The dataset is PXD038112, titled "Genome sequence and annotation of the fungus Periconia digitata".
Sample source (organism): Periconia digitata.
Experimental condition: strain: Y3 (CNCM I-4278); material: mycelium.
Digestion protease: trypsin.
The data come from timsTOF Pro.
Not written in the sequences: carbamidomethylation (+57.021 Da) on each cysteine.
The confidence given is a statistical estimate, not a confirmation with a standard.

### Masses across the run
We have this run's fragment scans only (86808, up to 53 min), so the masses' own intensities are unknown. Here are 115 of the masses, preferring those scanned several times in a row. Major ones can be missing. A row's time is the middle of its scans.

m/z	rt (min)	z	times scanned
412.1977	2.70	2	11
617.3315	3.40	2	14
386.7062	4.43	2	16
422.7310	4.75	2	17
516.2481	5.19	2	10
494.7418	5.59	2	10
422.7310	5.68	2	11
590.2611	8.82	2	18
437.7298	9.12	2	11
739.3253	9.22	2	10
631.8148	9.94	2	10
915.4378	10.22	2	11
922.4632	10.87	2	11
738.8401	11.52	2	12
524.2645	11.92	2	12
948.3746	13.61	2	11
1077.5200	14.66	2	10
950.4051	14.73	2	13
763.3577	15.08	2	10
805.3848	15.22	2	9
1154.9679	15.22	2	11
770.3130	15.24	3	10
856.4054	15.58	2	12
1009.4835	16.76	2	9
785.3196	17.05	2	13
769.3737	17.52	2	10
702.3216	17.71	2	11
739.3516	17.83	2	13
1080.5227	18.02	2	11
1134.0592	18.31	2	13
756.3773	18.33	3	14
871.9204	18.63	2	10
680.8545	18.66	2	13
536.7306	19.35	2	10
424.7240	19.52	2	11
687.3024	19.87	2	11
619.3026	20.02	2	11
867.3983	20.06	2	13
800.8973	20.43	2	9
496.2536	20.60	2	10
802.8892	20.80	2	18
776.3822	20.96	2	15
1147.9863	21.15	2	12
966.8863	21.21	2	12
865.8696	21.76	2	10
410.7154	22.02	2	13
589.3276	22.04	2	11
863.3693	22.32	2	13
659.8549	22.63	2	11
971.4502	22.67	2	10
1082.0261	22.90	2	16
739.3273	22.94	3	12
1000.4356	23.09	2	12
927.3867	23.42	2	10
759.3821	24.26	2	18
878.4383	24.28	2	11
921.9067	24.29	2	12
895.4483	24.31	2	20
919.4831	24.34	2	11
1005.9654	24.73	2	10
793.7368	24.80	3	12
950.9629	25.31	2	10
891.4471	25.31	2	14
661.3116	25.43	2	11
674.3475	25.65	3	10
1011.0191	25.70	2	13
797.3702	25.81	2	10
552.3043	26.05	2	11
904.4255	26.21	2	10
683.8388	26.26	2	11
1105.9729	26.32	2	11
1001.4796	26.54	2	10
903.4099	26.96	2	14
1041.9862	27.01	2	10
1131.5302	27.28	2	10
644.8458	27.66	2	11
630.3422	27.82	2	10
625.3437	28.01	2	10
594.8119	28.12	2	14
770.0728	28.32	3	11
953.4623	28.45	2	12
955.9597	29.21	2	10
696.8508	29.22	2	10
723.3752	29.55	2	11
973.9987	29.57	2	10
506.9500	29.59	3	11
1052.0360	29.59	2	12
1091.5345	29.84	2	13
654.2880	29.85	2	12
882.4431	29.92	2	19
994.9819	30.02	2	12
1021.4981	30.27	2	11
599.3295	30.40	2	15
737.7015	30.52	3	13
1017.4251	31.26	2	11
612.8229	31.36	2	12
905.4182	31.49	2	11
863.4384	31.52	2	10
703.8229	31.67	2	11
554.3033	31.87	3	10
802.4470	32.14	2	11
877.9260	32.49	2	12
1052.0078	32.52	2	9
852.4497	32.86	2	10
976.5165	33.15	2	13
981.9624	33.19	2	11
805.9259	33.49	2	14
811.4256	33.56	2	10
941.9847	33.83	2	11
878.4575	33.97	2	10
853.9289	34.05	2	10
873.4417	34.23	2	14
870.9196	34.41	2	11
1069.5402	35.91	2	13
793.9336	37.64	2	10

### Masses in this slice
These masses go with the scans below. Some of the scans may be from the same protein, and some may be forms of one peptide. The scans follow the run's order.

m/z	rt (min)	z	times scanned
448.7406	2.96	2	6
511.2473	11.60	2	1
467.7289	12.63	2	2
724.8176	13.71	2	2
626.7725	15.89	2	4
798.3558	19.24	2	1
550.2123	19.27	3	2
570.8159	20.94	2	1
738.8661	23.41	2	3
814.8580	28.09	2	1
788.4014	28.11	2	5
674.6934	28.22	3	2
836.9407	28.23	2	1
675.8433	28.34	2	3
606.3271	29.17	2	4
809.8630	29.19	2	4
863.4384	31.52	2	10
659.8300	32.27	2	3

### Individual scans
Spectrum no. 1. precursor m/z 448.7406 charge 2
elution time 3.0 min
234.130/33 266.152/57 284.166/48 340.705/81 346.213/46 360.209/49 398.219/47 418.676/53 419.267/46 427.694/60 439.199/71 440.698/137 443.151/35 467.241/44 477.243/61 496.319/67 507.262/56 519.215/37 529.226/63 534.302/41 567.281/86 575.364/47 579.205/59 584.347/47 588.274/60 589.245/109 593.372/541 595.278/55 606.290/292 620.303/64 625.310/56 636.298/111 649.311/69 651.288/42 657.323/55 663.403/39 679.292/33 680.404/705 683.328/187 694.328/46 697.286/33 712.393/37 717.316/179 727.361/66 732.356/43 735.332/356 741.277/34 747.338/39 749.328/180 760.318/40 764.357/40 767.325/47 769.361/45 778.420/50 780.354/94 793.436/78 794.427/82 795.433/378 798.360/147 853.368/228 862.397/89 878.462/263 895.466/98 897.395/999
Interpretation: TDSPLVHK (prob. 95%)
Identified fragments: y6 = 680.404, y5 = 593.372, y7 = 795.433, y6++ = 340.705, y4 = 496.319, y2 = 284.166, y7++ = 398.219, b7-H2O = 732.356

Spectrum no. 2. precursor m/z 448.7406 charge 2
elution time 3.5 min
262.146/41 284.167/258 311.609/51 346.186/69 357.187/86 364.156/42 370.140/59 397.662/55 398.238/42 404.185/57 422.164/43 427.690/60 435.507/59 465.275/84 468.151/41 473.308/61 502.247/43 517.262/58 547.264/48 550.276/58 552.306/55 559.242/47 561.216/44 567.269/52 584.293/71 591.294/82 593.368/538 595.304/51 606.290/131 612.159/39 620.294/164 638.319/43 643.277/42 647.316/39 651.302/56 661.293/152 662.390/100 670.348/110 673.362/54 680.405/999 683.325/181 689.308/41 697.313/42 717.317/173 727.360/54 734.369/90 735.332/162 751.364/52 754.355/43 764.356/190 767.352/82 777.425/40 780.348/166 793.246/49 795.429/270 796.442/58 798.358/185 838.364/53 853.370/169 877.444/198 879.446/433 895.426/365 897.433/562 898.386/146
The same precursor as scan 1. The peaks in common include scan 1's y2, y5, y6 and y7.
Interpretation: TDSPLVHK (prob. 95%)
Identified fragments: y6 = 680.405, y5 = 593.368, y7 = 795.429, y2 = 284.167, y6-H2O = 662.390, b6-H2O = 595.304, y7-H2O = 777.425

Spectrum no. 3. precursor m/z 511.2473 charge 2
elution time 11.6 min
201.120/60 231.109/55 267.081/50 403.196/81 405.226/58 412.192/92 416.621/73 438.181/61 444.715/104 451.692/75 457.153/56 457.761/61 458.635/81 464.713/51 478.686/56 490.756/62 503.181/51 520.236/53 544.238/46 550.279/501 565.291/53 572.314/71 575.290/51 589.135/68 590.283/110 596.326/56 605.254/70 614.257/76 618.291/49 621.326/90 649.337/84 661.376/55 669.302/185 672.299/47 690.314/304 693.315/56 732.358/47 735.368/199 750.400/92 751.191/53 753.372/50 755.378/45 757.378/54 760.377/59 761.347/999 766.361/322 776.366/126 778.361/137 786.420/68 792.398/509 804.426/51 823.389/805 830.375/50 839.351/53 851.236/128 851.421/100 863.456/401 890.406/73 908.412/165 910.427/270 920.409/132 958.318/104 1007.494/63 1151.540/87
Interpretation: LFADNQSAR (prob. 85%)
Identified fragments: y7 = 761.347, y6 = 690.314, y8 = 908.412, b7 = 776.366, y8-H2O = 890.406, y5 = 575.290, b8-NH3 = 830.375, b6-NH3 = 672.299, b5-NH3 = 544.238

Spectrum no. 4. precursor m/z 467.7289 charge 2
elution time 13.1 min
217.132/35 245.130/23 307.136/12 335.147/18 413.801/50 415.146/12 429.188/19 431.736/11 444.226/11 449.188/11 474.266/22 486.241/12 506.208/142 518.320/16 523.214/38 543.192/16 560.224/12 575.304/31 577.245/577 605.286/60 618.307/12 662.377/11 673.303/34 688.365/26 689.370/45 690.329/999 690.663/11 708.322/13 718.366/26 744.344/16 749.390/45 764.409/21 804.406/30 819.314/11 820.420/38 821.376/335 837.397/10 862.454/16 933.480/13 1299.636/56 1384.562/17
Interpretation: LMIAGNCR (prob. 99%)
Identified fragments: y6 = 690.329, y5 = 577.245, y7 = 821.376, y4 = 506.208, a2 = 217.132, y6-NH3 = 673.303, b2 = 245.130, y2 = 335.147, y5-NH3 = 560.224, y3 = 449.188

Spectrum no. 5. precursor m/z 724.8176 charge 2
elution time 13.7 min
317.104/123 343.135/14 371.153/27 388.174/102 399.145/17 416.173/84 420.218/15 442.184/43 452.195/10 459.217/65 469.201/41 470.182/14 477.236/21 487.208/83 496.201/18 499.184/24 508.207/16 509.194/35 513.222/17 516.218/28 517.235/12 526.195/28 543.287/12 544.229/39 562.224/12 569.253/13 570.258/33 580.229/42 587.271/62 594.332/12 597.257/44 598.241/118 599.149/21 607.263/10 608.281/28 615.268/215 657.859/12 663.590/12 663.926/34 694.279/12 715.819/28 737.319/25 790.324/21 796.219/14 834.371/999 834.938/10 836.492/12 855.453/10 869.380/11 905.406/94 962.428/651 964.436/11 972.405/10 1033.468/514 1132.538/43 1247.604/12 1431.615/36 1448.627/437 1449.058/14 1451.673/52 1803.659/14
Interpretation: SNDVAGAPEMGSTGR (prob. 99%)
Identified fragments: y8 = 834.371, y10 = 962.428, y11 = 1033.468, parent = 1448.627, b7 = 615.268, b3 = 317.104, b7-NH3 = 598.241, y9 = 905.406, b4 = 416.173, b5 = 487.208, a5 = 459.217, a7 = 587.271, b7-H2O = 597.257, y12 = 1132.538, b5-H2O = 469.201, b6 = 544.229, y6 = 608.281, parent-H2O++ = 715.819, y7 = 737.319, y5 = 477.236, b4-NH3 = 399.145, y4 = 420.218, b5-NH3 = 470.182, y11++ = 517.235, b10 = 972.405

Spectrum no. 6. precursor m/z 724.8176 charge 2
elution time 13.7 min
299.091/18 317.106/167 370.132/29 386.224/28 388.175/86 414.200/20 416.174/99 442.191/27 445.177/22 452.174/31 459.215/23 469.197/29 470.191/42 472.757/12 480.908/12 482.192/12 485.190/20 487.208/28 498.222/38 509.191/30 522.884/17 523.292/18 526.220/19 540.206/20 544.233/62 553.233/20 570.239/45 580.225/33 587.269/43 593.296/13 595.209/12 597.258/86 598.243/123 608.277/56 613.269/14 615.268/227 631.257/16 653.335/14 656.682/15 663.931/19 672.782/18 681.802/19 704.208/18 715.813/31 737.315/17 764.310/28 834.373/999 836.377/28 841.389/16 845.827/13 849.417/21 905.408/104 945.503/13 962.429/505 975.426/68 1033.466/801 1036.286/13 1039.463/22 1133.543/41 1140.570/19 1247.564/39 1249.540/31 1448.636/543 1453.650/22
Same precursor as scan 5 and at about the same time. The peaks in common include that scan's b6, b7, y6, y7, y8, y9, y10 and y11.
Interpretation: SNDVAGAPEMGSTGR (prob. 99%)
Identified fragments: y8 = 834.373, y11 = 1033.466, parent = 1448.636, y10 = 962.429, b7 = 615.268, b3 = 317.106, b7-NH3 = 598.243, y9 = 905.408, b4 = 416.174, b7-H2O = 597.258, b6 = 544.233, y6 = 608.277, y13 = 1247.564, parent-H2O++ = 715.813, b5-H2O = 469.197, b5 = 487.208, a5 = 459.215, b6-H2O = 526.220, y7 = 737.315

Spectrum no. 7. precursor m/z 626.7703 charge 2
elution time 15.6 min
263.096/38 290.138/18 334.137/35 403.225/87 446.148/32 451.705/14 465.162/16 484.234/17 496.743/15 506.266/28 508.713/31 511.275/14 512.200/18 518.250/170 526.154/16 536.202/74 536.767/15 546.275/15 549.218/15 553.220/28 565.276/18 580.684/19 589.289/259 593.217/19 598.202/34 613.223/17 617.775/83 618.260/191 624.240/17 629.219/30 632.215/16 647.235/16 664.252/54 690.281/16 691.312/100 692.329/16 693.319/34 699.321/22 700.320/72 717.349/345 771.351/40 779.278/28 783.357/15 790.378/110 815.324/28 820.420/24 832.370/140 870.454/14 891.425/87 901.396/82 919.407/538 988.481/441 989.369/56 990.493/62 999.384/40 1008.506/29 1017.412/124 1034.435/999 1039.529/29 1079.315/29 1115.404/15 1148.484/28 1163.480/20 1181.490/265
Interpretation: AFDSDQADIDR (prob. 99%)
Identified fragments: y9 = 1034.435, y8 = 919.407, y6 = 717.349, y10 = 1181.490, y5 = 589.289, parent-NH3++ = 618.260, y4 = 518.250, y7 = 832.370, y9-NH3 = 1017.412, y3 = 403.225, parent-H2O++ = 617.775, y8-H2O = 901.396, b5 = 536.202, y6-NH3 = 700.320, b6 = 664.252, b3 = 334.137, internal DSDQ = 446.148, y9-H2O++ = 508.713, y10-H2O = 1163.480, y2 = 290.138, b6-NH3 = 647.235

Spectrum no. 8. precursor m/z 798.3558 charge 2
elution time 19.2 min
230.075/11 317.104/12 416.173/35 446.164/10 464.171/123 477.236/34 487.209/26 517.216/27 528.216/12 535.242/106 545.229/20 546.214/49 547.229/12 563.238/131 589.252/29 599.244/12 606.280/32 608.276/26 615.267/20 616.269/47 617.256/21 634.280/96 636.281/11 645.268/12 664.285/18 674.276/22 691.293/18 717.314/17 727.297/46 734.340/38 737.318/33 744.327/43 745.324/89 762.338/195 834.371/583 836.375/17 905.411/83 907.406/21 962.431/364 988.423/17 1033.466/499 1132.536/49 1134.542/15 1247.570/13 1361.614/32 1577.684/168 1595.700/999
Against scan 5, this peptide measures about 147.08 Da heavier. The peaks in common include that scan's y5, y6, y7, y8, y9, y10, y11 and y12. Moved by the same mass: scan 5's b3 to 464.171 (b4 here), b4 to 563.238 (b5 here), b5 to 634.280 (b6 here), b6 to 691.293 (b7 here), b7 to 762.338 (b8 here).
Interpretation: FSNDVAGAPEMGSTGR (prob. 99%)
Identified fragments: parent = 1595.700, y8 = 834.371, y11 = 1033.466, y10 = 962.431, b8 = 762.338, b5 = 563.238, b4 = 464.171, b6 = 634.280, b8-NH3 = 745.324, y9 = 905.411, y12 = 1132.536, b5-NH3 = 546.214, b6-H2O = 616.269, b8-H2O = 744.327, a8 = 734.340, internal SNDV = 416.173, y5 = 477.236, y7 = 737.318, y14 = 1361.614, a6 = 606.280, y6 = 608.276, b7-NH3 = 674.276, b6-NH3 = 617.256, b5-H2O = 545.229, y13-H2O++ = 615.267, b7 = 691.293, b10 = 988.423, y13 = 1247.570, internal SND = 317.104, internal ND = 230.075, b4-H2O = 446.164

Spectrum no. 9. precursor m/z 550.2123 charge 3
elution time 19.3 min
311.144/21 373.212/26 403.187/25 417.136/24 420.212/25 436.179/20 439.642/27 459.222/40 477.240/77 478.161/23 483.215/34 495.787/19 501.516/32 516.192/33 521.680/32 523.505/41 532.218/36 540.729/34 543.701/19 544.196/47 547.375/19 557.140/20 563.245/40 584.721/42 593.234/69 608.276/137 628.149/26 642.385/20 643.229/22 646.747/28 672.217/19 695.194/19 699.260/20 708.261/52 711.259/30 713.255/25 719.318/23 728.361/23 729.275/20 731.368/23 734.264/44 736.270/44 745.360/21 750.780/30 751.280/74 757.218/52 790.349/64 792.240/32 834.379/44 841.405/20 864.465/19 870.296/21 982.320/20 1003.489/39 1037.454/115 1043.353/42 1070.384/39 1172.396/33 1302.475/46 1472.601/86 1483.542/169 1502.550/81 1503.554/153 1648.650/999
Interpretation: FSNDVAGAPEMGSTGR, carrying an iron(III) ion in place of three protons (+52.911 Da) at an undetermined site (prob. 40%)
Identified fragments: y15-H2O = 1483.542, y6 = 608.276, y5 = 477.240, y15++ = 751.280, y12++ = 593.234, y12-NH3++ = 584.721, b5 = 563.245, y5-H2O = 459.222, b11 = 1172.396, y4-NH3 = 403.187, y4 = 420.212, y14-NH3++ = 699.260, y11++ = 543.701

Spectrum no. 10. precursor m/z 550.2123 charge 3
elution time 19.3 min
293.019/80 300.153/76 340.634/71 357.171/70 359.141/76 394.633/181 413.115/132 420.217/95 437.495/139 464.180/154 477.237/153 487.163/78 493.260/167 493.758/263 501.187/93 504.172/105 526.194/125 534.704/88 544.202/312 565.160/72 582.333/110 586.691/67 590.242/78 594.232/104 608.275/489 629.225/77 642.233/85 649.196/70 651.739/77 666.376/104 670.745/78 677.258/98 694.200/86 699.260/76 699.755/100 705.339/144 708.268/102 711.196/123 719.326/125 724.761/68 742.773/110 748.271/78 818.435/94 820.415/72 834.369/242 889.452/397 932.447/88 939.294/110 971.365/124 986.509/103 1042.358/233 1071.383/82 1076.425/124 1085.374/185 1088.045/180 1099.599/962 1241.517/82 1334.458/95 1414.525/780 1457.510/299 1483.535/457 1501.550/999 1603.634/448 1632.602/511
Interpretation: FSNDVAGAPEMGSTGR plus an iron(III) ion in place of three protons (+52.911 Da), site not determined (prob. 40%)
Identified fragments: y15 = 1501.550, y14 = 1414.525, y6 = 608.275, y15-H2O = 1483.535, parent-H2O+++ = 544.202, y8 = 834.369, y5 = 477.237, y15-NH3++ = 742.773, y4 = 420.217, y15+++ = 501.187, y13-NH3++ = 642.233

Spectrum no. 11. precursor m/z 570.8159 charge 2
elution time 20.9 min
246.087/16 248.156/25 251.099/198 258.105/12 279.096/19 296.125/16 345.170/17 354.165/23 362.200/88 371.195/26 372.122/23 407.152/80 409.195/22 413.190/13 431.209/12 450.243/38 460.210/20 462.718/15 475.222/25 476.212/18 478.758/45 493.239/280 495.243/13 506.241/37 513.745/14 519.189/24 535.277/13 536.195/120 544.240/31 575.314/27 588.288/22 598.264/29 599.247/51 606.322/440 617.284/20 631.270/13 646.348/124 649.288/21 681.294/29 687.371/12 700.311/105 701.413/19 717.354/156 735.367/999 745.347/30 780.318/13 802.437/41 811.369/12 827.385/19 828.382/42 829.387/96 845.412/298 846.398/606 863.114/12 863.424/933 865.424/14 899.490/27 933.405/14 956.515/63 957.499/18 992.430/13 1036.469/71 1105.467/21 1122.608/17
Interpretation: AIGPGVAETGLR (prob. 70%)
Identified fragments: y6 = 646.348, y10 = 956.515, y10++ = 478.758, y8 = 802.437, y9++ = 450.243, y9 = 899.490, y5 = 575.314
Apparently also in the isolation window: DYQELMNTK/2 at m/z 571.26, with b2 = 279.096, y3 = 362.200, b3 = 407.152, y4 = 493.239, b4 = 536.195, y5 = 606.322, y6 = 735.367, b6 = 780.318, y7 = 863.424

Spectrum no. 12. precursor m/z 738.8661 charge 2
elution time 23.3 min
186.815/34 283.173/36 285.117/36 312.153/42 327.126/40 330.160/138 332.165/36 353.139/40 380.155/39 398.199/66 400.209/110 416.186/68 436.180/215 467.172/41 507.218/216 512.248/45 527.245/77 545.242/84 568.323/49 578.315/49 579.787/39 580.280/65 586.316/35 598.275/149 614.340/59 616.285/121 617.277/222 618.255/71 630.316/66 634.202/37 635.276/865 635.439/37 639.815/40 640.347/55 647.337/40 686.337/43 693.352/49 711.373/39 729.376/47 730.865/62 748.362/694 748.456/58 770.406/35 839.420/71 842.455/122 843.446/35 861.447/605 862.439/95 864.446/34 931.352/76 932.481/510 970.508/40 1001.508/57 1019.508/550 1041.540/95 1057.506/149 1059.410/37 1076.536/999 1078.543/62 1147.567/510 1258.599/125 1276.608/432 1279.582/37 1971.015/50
Interpretation: SIEAGSALIQACEK (prob. 99%)
Identified fragments: y10 = 1076.536, y5 = 635.276, y6 = 748.362, y7 = 861.447, y9 = 1019.508, y8 = 932.481, y11 = 1147.567, y12 = 1276.608, y5-H2O = 617.277, y4 = 507.218, y3 = 436.180, b7-H2O = 598.275, b3 = 330.160, y12-H2O = 1258.599, b9 = 842.455, b7 = 616.285, b11 = 1041.540, b6 = 545.242, b6-H2O = 527.245, y5-NH3 = 618.255, y9-H2O = 1001.508, b8 = 729.376, y13-H2O++ = 686.337, b3-H2O = 312.153, b10 = 970.508, b8-H2O = 711.373, y7-H2O = 843.446

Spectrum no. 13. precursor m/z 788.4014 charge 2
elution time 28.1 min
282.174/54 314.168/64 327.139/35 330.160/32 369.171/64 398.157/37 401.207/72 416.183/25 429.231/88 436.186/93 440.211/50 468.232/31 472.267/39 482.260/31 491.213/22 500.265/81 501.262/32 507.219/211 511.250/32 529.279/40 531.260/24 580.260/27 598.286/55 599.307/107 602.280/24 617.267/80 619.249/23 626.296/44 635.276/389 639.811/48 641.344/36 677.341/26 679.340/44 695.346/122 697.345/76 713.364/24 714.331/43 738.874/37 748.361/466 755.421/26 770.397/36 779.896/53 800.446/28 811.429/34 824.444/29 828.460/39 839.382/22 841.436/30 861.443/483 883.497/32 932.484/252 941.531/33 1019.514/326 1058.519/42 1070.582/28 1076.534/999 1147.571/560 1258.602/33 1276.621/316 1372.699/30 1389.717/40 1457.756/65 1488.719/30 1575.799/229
Against scan 12, the neutral mass is about 99.07 Da heavier. Shared peaks include that scan's y5, y6, y7, y8, y9, y10, y11 and y12. Shifted by that mass: that scan's b3 to 429.231 (b4 here), b9 to 941.531 (b10 here).
Interpretation: VSIEAGSALIQACEK (prob. 99%)
Identified fragments: y10 = 1076.534, y11 = 1147.571, y7 = 861.443, y6 = 748.361, y5 = 635.276, y9 = 1019.514, y12 = 1276.621, y8 = 932.484, parent = 1575.799, y4 = 507.219, y13++ = 695.346, y3 = 436.186, b4 = 429.231, b5 = 500.265, y5-H2O = 617.267, b8-H2O = 697.345, internal IEA = 314.168, b3-H2O = 282.174, parent-NH3++ = 779.896, y10-H2O = 1058.519, y13 = 1389.717, y14++ = 738.874, y12-H2O = 1258.602, b10 = 941.531, y9-H2O++ = 501.262, b5-H2O = 482.260

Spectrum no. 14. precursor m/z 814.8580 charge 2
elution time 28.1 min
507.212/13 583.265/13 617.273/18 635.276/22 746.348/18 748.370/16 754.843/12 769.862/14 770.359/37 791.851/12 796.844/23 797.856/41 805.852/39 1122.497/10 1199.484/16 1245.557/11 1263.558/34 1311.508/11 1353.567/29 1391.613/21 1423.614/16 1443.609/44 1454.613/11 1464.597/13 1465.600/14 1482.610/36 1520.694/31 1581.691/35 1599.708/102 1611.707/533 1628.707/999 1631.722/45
Interpretation: VSIEAGSALIQACEK, carrying an iron(III) ion in place of three protons (+52.911 Da) at an undetermined site (prob. 40%)
Identified fragments: parent = 1628.707, parent-H2O++ = 805.852, b14 = 1482.610, b13 = 1353.567, y5 = 635.276, y5-H2O = 617.273, y6 = 748.370, b14-NH3 = 1465.600, b14-H2O = 1464.597, a14 = 1454.613, y12-H2O = 1311.508, b11 = 1122.497

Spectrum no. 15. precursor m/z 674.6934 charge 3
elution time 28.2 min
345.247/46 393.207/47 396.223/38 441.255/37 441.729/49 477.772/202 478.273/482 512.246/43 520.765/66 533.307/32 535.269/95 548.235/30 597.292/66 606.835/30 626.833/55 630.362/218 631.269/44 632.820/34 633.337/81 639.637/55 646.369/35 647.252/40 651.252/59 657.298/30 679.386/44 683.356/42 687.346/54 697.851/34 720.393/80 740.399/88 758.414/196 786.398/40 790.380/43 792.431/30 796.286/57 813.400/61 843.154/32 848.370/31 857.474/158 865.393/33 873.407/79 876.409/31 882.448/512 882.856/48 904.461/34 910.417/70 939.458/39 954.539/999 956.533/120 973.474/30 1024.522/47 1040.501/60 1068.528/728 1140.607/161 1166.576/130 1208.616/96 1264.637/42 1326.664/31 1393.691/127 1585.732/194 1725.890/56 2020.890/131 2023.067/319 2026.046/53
Interpretation: APKPVASCAWPVQPGMVVK (prob. 90%)
Identified fragments: y9 = 954.539, b10 = 1068.528, b9 = 882.448, y6 = 630.362, y9++ = 477.772, y7 = 758.414, y10 = 1140.607, y8 = 857.474, y16 = 1725.890, b9++ = 441.729, y3 = 345.247, b12 = 1264.637, b12++ = 632.820, y5 = 533.307

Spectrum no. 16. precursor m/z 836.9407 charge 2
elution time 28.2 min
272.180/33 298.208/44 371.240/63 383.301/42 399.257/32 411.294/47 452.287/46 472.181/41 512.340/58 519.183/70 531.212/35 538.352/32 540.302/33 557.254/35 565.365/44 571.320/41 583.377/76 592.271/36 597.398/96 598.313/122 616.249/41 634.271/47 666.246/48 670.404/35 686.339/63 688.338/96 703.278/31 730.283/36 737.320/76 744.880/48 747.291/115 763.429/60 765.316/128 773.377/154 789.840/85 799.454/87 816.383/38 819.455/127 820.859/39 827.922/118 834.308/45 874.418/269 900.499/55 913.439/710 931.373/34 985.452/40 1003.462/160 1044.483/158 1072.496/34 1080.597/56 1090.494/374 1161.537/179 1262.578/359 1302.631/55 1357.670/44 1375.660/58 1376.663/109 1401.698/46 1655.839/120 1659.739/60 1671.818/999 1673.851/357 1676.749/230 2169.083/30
Interpretation: LAIITASETSDEAVPR (prob. 99%)
Identified fragments: y10 = 1090.494, y12 = 1262.578, y8 = 874.418, y11 = 1161.537, y9 = 1003.462, y7 = 773.377, parent-H2O++ = 827.922, y13++ = 688.338, b8 = 799.454, b6 = 583.377, y3 = 371.240, y6 = 686.339, y13 = 1375.660, b5 = 512.340, b13 = 1302.631, b9 = 900.499, y14++ = 744.880, b4 = 411.294, b14 = 1401.698, y13-H2O = 1357.670, b3 = 298.208, b6-H2O = 565.365, a4 = 383.301, y5 = 571.320, y9-H2O = 985.452, b7 = 670.404, y10-H2O = 1072.496, internal AIIT = 399.257

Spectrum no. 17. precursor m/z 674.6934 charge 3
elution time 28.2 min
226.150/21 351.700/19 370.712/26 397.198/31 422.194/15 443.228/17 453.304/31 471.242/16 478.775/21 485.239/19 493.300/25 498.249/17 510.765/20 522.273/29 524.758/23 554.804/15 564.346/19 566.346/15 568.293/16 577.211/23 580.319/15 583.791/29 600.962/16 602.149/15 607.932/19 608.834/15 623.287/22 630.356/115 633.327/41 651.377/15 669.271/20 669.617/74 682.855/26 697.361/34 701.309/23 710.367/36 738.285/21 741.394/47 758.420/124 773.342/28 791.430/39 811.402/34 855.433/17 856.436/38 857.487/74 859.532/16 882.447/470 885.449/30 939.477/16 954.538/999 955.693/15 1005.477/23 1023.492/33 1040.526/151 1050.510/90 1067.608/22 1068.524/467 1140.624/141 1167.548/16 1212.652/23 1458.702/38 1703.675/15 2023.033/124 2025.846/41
Same precursor as scan 15 and at about the same time. The peaks in common include that scan's b9, b10, y6, y7, y8, y9 and y10.
Interpretation: APKPVASCAWPVQPGMVVK (prob. 90%)
Identified fragments: y9 = 954.538, b9 = 882.447, b10 = 1068.524, a10 = 1040.526, y10 = 1140.624, y7 = 758.420, y6 = 630.356, b10-H2O = 1050.510, y8 = 857.487, y7-NH3 = 741.394, y13 = 1458.702, b8 = 811.402, b8-H2O++ = 397.198, b6 = 564.346, b7 = 651.377

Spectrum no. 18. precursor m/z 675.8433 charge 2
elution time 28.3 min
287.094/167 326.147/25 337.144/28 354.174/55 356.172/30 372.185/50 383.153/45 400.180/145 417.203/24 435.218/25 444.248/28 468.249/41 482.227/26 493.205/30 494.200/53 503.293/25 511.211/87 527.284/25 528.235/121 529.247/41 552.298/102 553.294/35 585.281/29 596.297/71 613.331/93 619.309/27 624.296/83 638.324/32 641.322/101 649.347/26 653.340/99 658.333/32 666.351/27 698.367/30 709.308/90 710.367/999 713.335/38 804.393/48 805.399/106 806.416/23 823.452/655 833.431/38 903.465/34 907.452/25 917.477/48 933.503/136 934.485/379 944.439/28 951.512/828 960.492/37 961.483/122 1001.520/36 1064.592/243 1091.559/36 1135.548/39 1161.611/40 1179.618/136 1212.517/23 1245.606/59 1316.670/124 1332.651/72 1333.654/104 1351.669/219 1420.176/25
Interpretation: GNDIQIGTYLEK (prob. 99%)
Identified fragments: y6 = 710.367, y8 = 951.512, y7 = 823.452, y8-NH3 = 934.485, y9 = 1064.592, b3 = 287.094, b4 = 400.180, y8-H2O = 933.503, y10 = 1179.618, b5 = 528.235, y4 = 552.298, b6 = 641.322, y5 = 653.340, b5-NH3 = 511.211, b6-NH3 = 624.296, a4 = 372.185, b4-NH3 = 383.153, y10-H2O = 1161.611, y11-H2O++ = 638.324, b9-H2O = 944.439, internal IGTY = 435.218, y7-NH3 = 806.416

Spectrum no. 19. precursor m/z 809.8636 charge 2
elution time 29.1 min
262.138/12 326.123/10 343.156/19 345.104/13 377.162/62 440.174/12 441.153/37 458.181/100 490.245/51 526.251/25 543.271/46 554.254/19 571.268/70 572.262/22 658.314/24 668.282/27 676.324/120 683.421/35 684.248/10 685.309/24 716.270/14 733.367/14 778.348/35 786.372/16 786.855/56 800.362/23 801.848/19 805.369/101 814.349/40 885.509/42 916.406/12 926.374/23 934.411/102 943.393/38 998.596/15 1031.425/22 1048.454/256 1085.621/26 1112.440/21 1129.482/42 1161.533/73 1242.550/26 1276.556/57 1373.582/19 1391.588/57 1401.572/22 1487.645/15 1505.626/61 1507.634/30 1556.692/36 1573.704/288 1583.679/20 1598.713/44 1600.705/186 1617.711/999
Interpretation: LNDDINEEWIDDK (prob. 99%)
Identified fragments: y8 = 1048.454, y5 = 676.324, y7 = 934.411, y6 = 805.369, b4 = 458.181, y9 = 1161.533, b5 = 571.268, y3 = 377.162, y12 = 1505.626, y11 = 1391.588, y10 = 1276.556, y4 = 490.245, a5 = 543.271, b9 = 1129.482, b7 = 814.349, b8 = 943.393, b4-NH3 = 441.153, b6-NH3 = 668.282, b10 = 1242.550, b6 = 685.309, y5-H2O = 658.314, b8-NH3 = 926.374, y9-H2O++ = 572.262, y8-NH3 = 1031.425, b9-NH3 = 1112.440, b3 = 343.156, y11-H2O = 1373.582, internal NDD = 345.104, y2 = 262.138, b4-H2O = 440.174, y7-H2O = 916.406

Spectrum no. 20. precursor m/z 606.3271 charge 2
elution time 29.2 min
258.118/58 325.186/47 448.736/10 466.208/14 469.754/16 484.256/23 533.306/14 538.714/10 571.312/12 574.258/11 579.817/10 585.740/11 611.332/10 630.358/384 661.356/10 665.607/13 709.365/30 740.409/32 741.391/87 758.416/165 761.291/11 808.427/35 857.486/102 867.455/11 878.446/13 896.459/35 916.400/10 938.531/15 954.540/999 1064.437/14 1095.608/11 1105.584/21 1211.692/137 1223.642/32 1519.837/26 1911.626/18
Against scan 15, the neutral mass is about 810.42 Da lighter. Recurring here: that scan's y5, y6, y7, y8 and y9.
Interpretation: AWPVQPGMVVK (prob. 99%)
Identified fragments: y9 = 954.540, y6 = 630.358, y7 = 758.416, y8 = 857.486, y7-NH3 = 741.391, b2 = 258.118, internal PVQ = 325.186, internal PGMVV = 484.256, y5 = 533.306

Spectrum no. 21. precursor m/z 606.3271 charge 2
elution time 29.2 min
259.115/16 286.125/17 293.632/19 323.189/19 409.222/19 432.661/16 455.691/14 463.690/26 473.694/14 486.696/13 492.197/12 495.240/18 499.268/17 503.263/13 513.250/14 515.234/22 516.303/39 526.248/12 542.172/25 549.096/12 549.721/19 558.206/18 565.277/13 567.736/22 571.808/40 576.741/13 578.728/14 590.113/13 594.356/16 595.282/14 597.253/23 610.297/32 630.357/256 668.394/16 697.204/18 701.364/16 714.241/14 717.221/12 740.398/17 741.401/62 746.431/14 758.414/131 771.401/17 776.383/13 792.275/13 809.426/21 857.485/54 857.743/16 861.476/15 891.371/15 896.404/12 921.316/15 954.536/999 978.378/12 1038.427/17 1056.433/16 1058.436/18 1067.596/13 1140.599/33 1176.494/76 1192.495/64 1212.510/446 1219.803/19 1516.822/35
The same precursor as scan 20 and at about the same time. The peaks in common include scan 20's y6, y7, y8 and y9.
Interpretation: AWPVQPGMVVK (prob. 65%)
Identified fragments: y9 = 954.536, y6 = 630.357, y7 = 758.414, y7-NH3 = 741.401, y8 = 857.485, b5-NH3 = 565.277

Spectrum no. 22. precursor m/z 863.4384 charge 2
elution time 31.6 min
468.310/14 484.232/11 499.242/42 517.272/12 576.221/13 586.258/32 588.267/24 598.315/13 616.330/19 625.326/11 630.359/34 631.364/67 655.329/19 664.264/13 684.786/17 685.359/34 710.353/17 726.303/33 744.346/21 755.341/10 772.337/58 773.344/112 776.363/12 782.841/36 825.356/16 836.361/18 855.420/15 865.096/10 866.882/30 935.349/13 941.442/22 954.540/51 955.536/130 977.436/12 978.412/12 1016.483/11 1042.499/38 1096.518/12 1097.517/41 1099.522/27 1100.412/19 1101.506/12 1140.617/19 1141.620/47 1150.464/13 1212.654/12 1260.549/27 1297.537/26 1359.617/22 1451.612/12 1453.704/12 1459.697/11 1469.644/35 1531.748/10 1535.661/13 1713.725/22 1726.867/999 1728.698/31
Compared with scan 15, this peptide measures about 296.20 Da lighter. Shared peaks include scan 15's y6, y9 and y10. Shifted by that mass: that scan's b9 to 586.258 (b6 here), b10 to 772.337 (b7 here).
Interpretation: PVASCAWPVQPGMVVK (prob. 60%)
Identified fragments: b7 = 772.337, y9 = 954.540, y6 = 630.359, b6 = 586.258, a7 = 744.346, y10 = 1140.617, b10 = 1096.518

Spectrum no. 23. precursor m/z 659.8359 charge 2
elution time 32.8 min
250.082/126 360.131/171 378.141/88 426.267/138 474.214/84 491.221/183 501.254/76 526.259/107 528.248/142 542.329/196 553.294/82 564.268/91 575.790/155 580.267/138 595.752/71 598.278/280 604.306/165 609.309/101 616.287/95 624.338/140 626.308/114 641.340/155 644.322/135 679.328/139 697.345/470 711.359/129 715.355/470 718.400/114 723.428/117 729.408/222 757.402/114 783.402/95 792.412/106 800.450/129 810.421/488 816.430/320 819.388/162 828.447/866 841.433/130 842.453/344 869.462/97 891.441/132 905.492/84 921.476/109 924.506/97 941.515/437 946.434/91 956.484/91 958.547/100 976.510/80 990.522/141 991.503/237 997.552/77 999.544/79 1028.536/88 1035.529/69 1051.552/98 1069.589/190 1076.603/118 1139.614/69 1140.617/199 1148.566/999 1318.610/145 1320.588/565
Against scan 13, the neutral mass is about 257.13 Da lighter. Recurring here: scan 13's b10. Shifted by that mass: scan 13's y4 to 250.082 (y2 here), y5 to 378.141 (y3 here), y6 to 491.221 (y4 here), y7 to 604.306 (y5 here), y10 to 819.388 (y8 here).
Interpretation: VSIEAGSALIQAC (prob. 99%)
Identified fragments: b9 = 828.447, b9-H2O = 810.421, b8 = 715.355, b8-H2O = 697.345, b10 = 941.515, b12 = 1140.617, b11 = 1069.589, y4 = 491.221, y3-H2O = 360.131, y5 = 604.306, y8 = 819.388, internal ALIQ = 426.267, b7 = 644.322, y2 = 250.082, b7-H2O = 626.308, b11-H2O = 1051.552, y3 = 378.141

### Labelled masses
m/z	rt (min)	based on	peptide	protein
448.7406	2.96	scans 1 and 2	TDSPLVHK	NADH-ubiquinone oxidoreductase 78 kDa subunit, mitochondrial (A0A9W4XGM6)
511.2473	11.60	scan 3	LFADNQSAR	RINT-1 family protein (A0A9W4XPF3)
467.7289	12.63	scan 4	LMIAGNCR	NADH-ubiquinone oxidoreductase 78 kDa subunit, mitochondrial (A0A9W4XGM6)
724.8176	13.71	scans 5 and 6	SNDVAGAPEMGSTGR	NADH-ubiquinone oxidoreductase 78 kDa subunit, mitochondrial (A0A9W4XGM6)
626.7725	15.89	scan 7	AFDSDQADIDR	RINT-1 family protein (A0A9W4XPF3)
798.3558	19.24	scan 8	FSNDVAGAPEMGSTGR	NADH-ubiquinone oxidoreductase 78 kDa subunit, mitochondrial (A0A9W4XGM6)
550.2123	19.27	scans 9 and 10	FSNDVAGAPEMGSTGR plus an iron(III) ion in place of three protons (+52.911 Da), site not determined (only a guess)	NADH-ubiquinone oxidoreductase 78 kDa subunit, mitochondrial (A0A9W4XGM6), if the peptide is right
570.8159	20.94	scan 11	AIGPGVAETGLR (uncertain)	RINT-1 family protein (A0A9W4XPF3), if the peptide is right
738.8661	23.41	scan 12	SIEAGSALIQACEK	NADH-ubiquinone oxidoreductase 78 kDa subunit, mitochondrial (A0A9W4XGM6)
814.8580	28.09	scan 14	VSIEAGSALIQACEK with an iron(III) ion in place of three protons (+52.911 Da); the site is not settled (only a guess)	NADH-ubiquinone oxidoreductase 78 kDa subunit, mitochondrial (A0A9W4XGM6), if the peptide is right
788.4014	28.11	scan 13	VSIEAGSALIQACEK	NADH-ubiquinone oxidoreductase 78 kDa subunit, mitochondrial (A0A9W4XGM6)
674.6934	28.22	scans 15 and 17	APKPVASCAWPVQPGMVVK	NADH-ubiquinone oxidoreductase 78 kDa subunit, mitochondrial (A0A9W4XGM6)
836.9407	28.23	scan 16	LAIITASETSDEAVPR	RINT-1 family protein (A0A9W4XPF3)
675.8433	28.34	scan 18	GNDIQIGTYLEK	NADH-ubiquinone oxidoreductase 78 kDa subunit, mitochondrial (A0A9W4XGM6)
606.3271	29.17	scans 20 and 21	AWPVQPGMVVK	NADH-ubiquinone oxidoreductase 78 kDa subunit, mitochondrial (A0A9W4XGM6)
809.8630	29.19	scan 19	LNDDINEEWIDDK	NADH-ubiquinone oxidoreductase 78 kDa subunit, mitochondrial (A0A9W4XGM6)
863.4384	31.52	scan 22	PVASCAWPVQPGMVVK (uncertain)	NADH-ubiquinone oxidoreductase 78 kDa subunit, mitochondrial (A0A9W4XGM6), if the peptide is right
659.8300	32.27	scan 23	VSIEAGSALIQAC	NADH-ubiquinone oxidoreductase 78 kDa subunit, mitochondrial (A0A9W4XGM6)

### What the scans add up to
- Scans 1, 2, 4, 5, 6, 8, 12, 13, 15, 17, 18, 19, 20 and 23: 11 peptides of NADH-ubiquinone oxidoreductase 78 kDa subunit, mitochondrial (PDIGIT_LOCUS3980, A0A9W4XGM6). These scans cover residues 44-58, 72-79, 88-114, 190-217 and 282-294 of its 739 residues. Scans 9, 10, 14, 21 and 22 may belong here too.
- Scans 3, 7 and 16: 3 peptides of RINT-1 family protein (PDIGIT_LOCUS11958, A0A9W4XPF3). These scans cover residues 78-88, 90-105 and 825-833 of its 861 residues. Scan 11 may belong here too.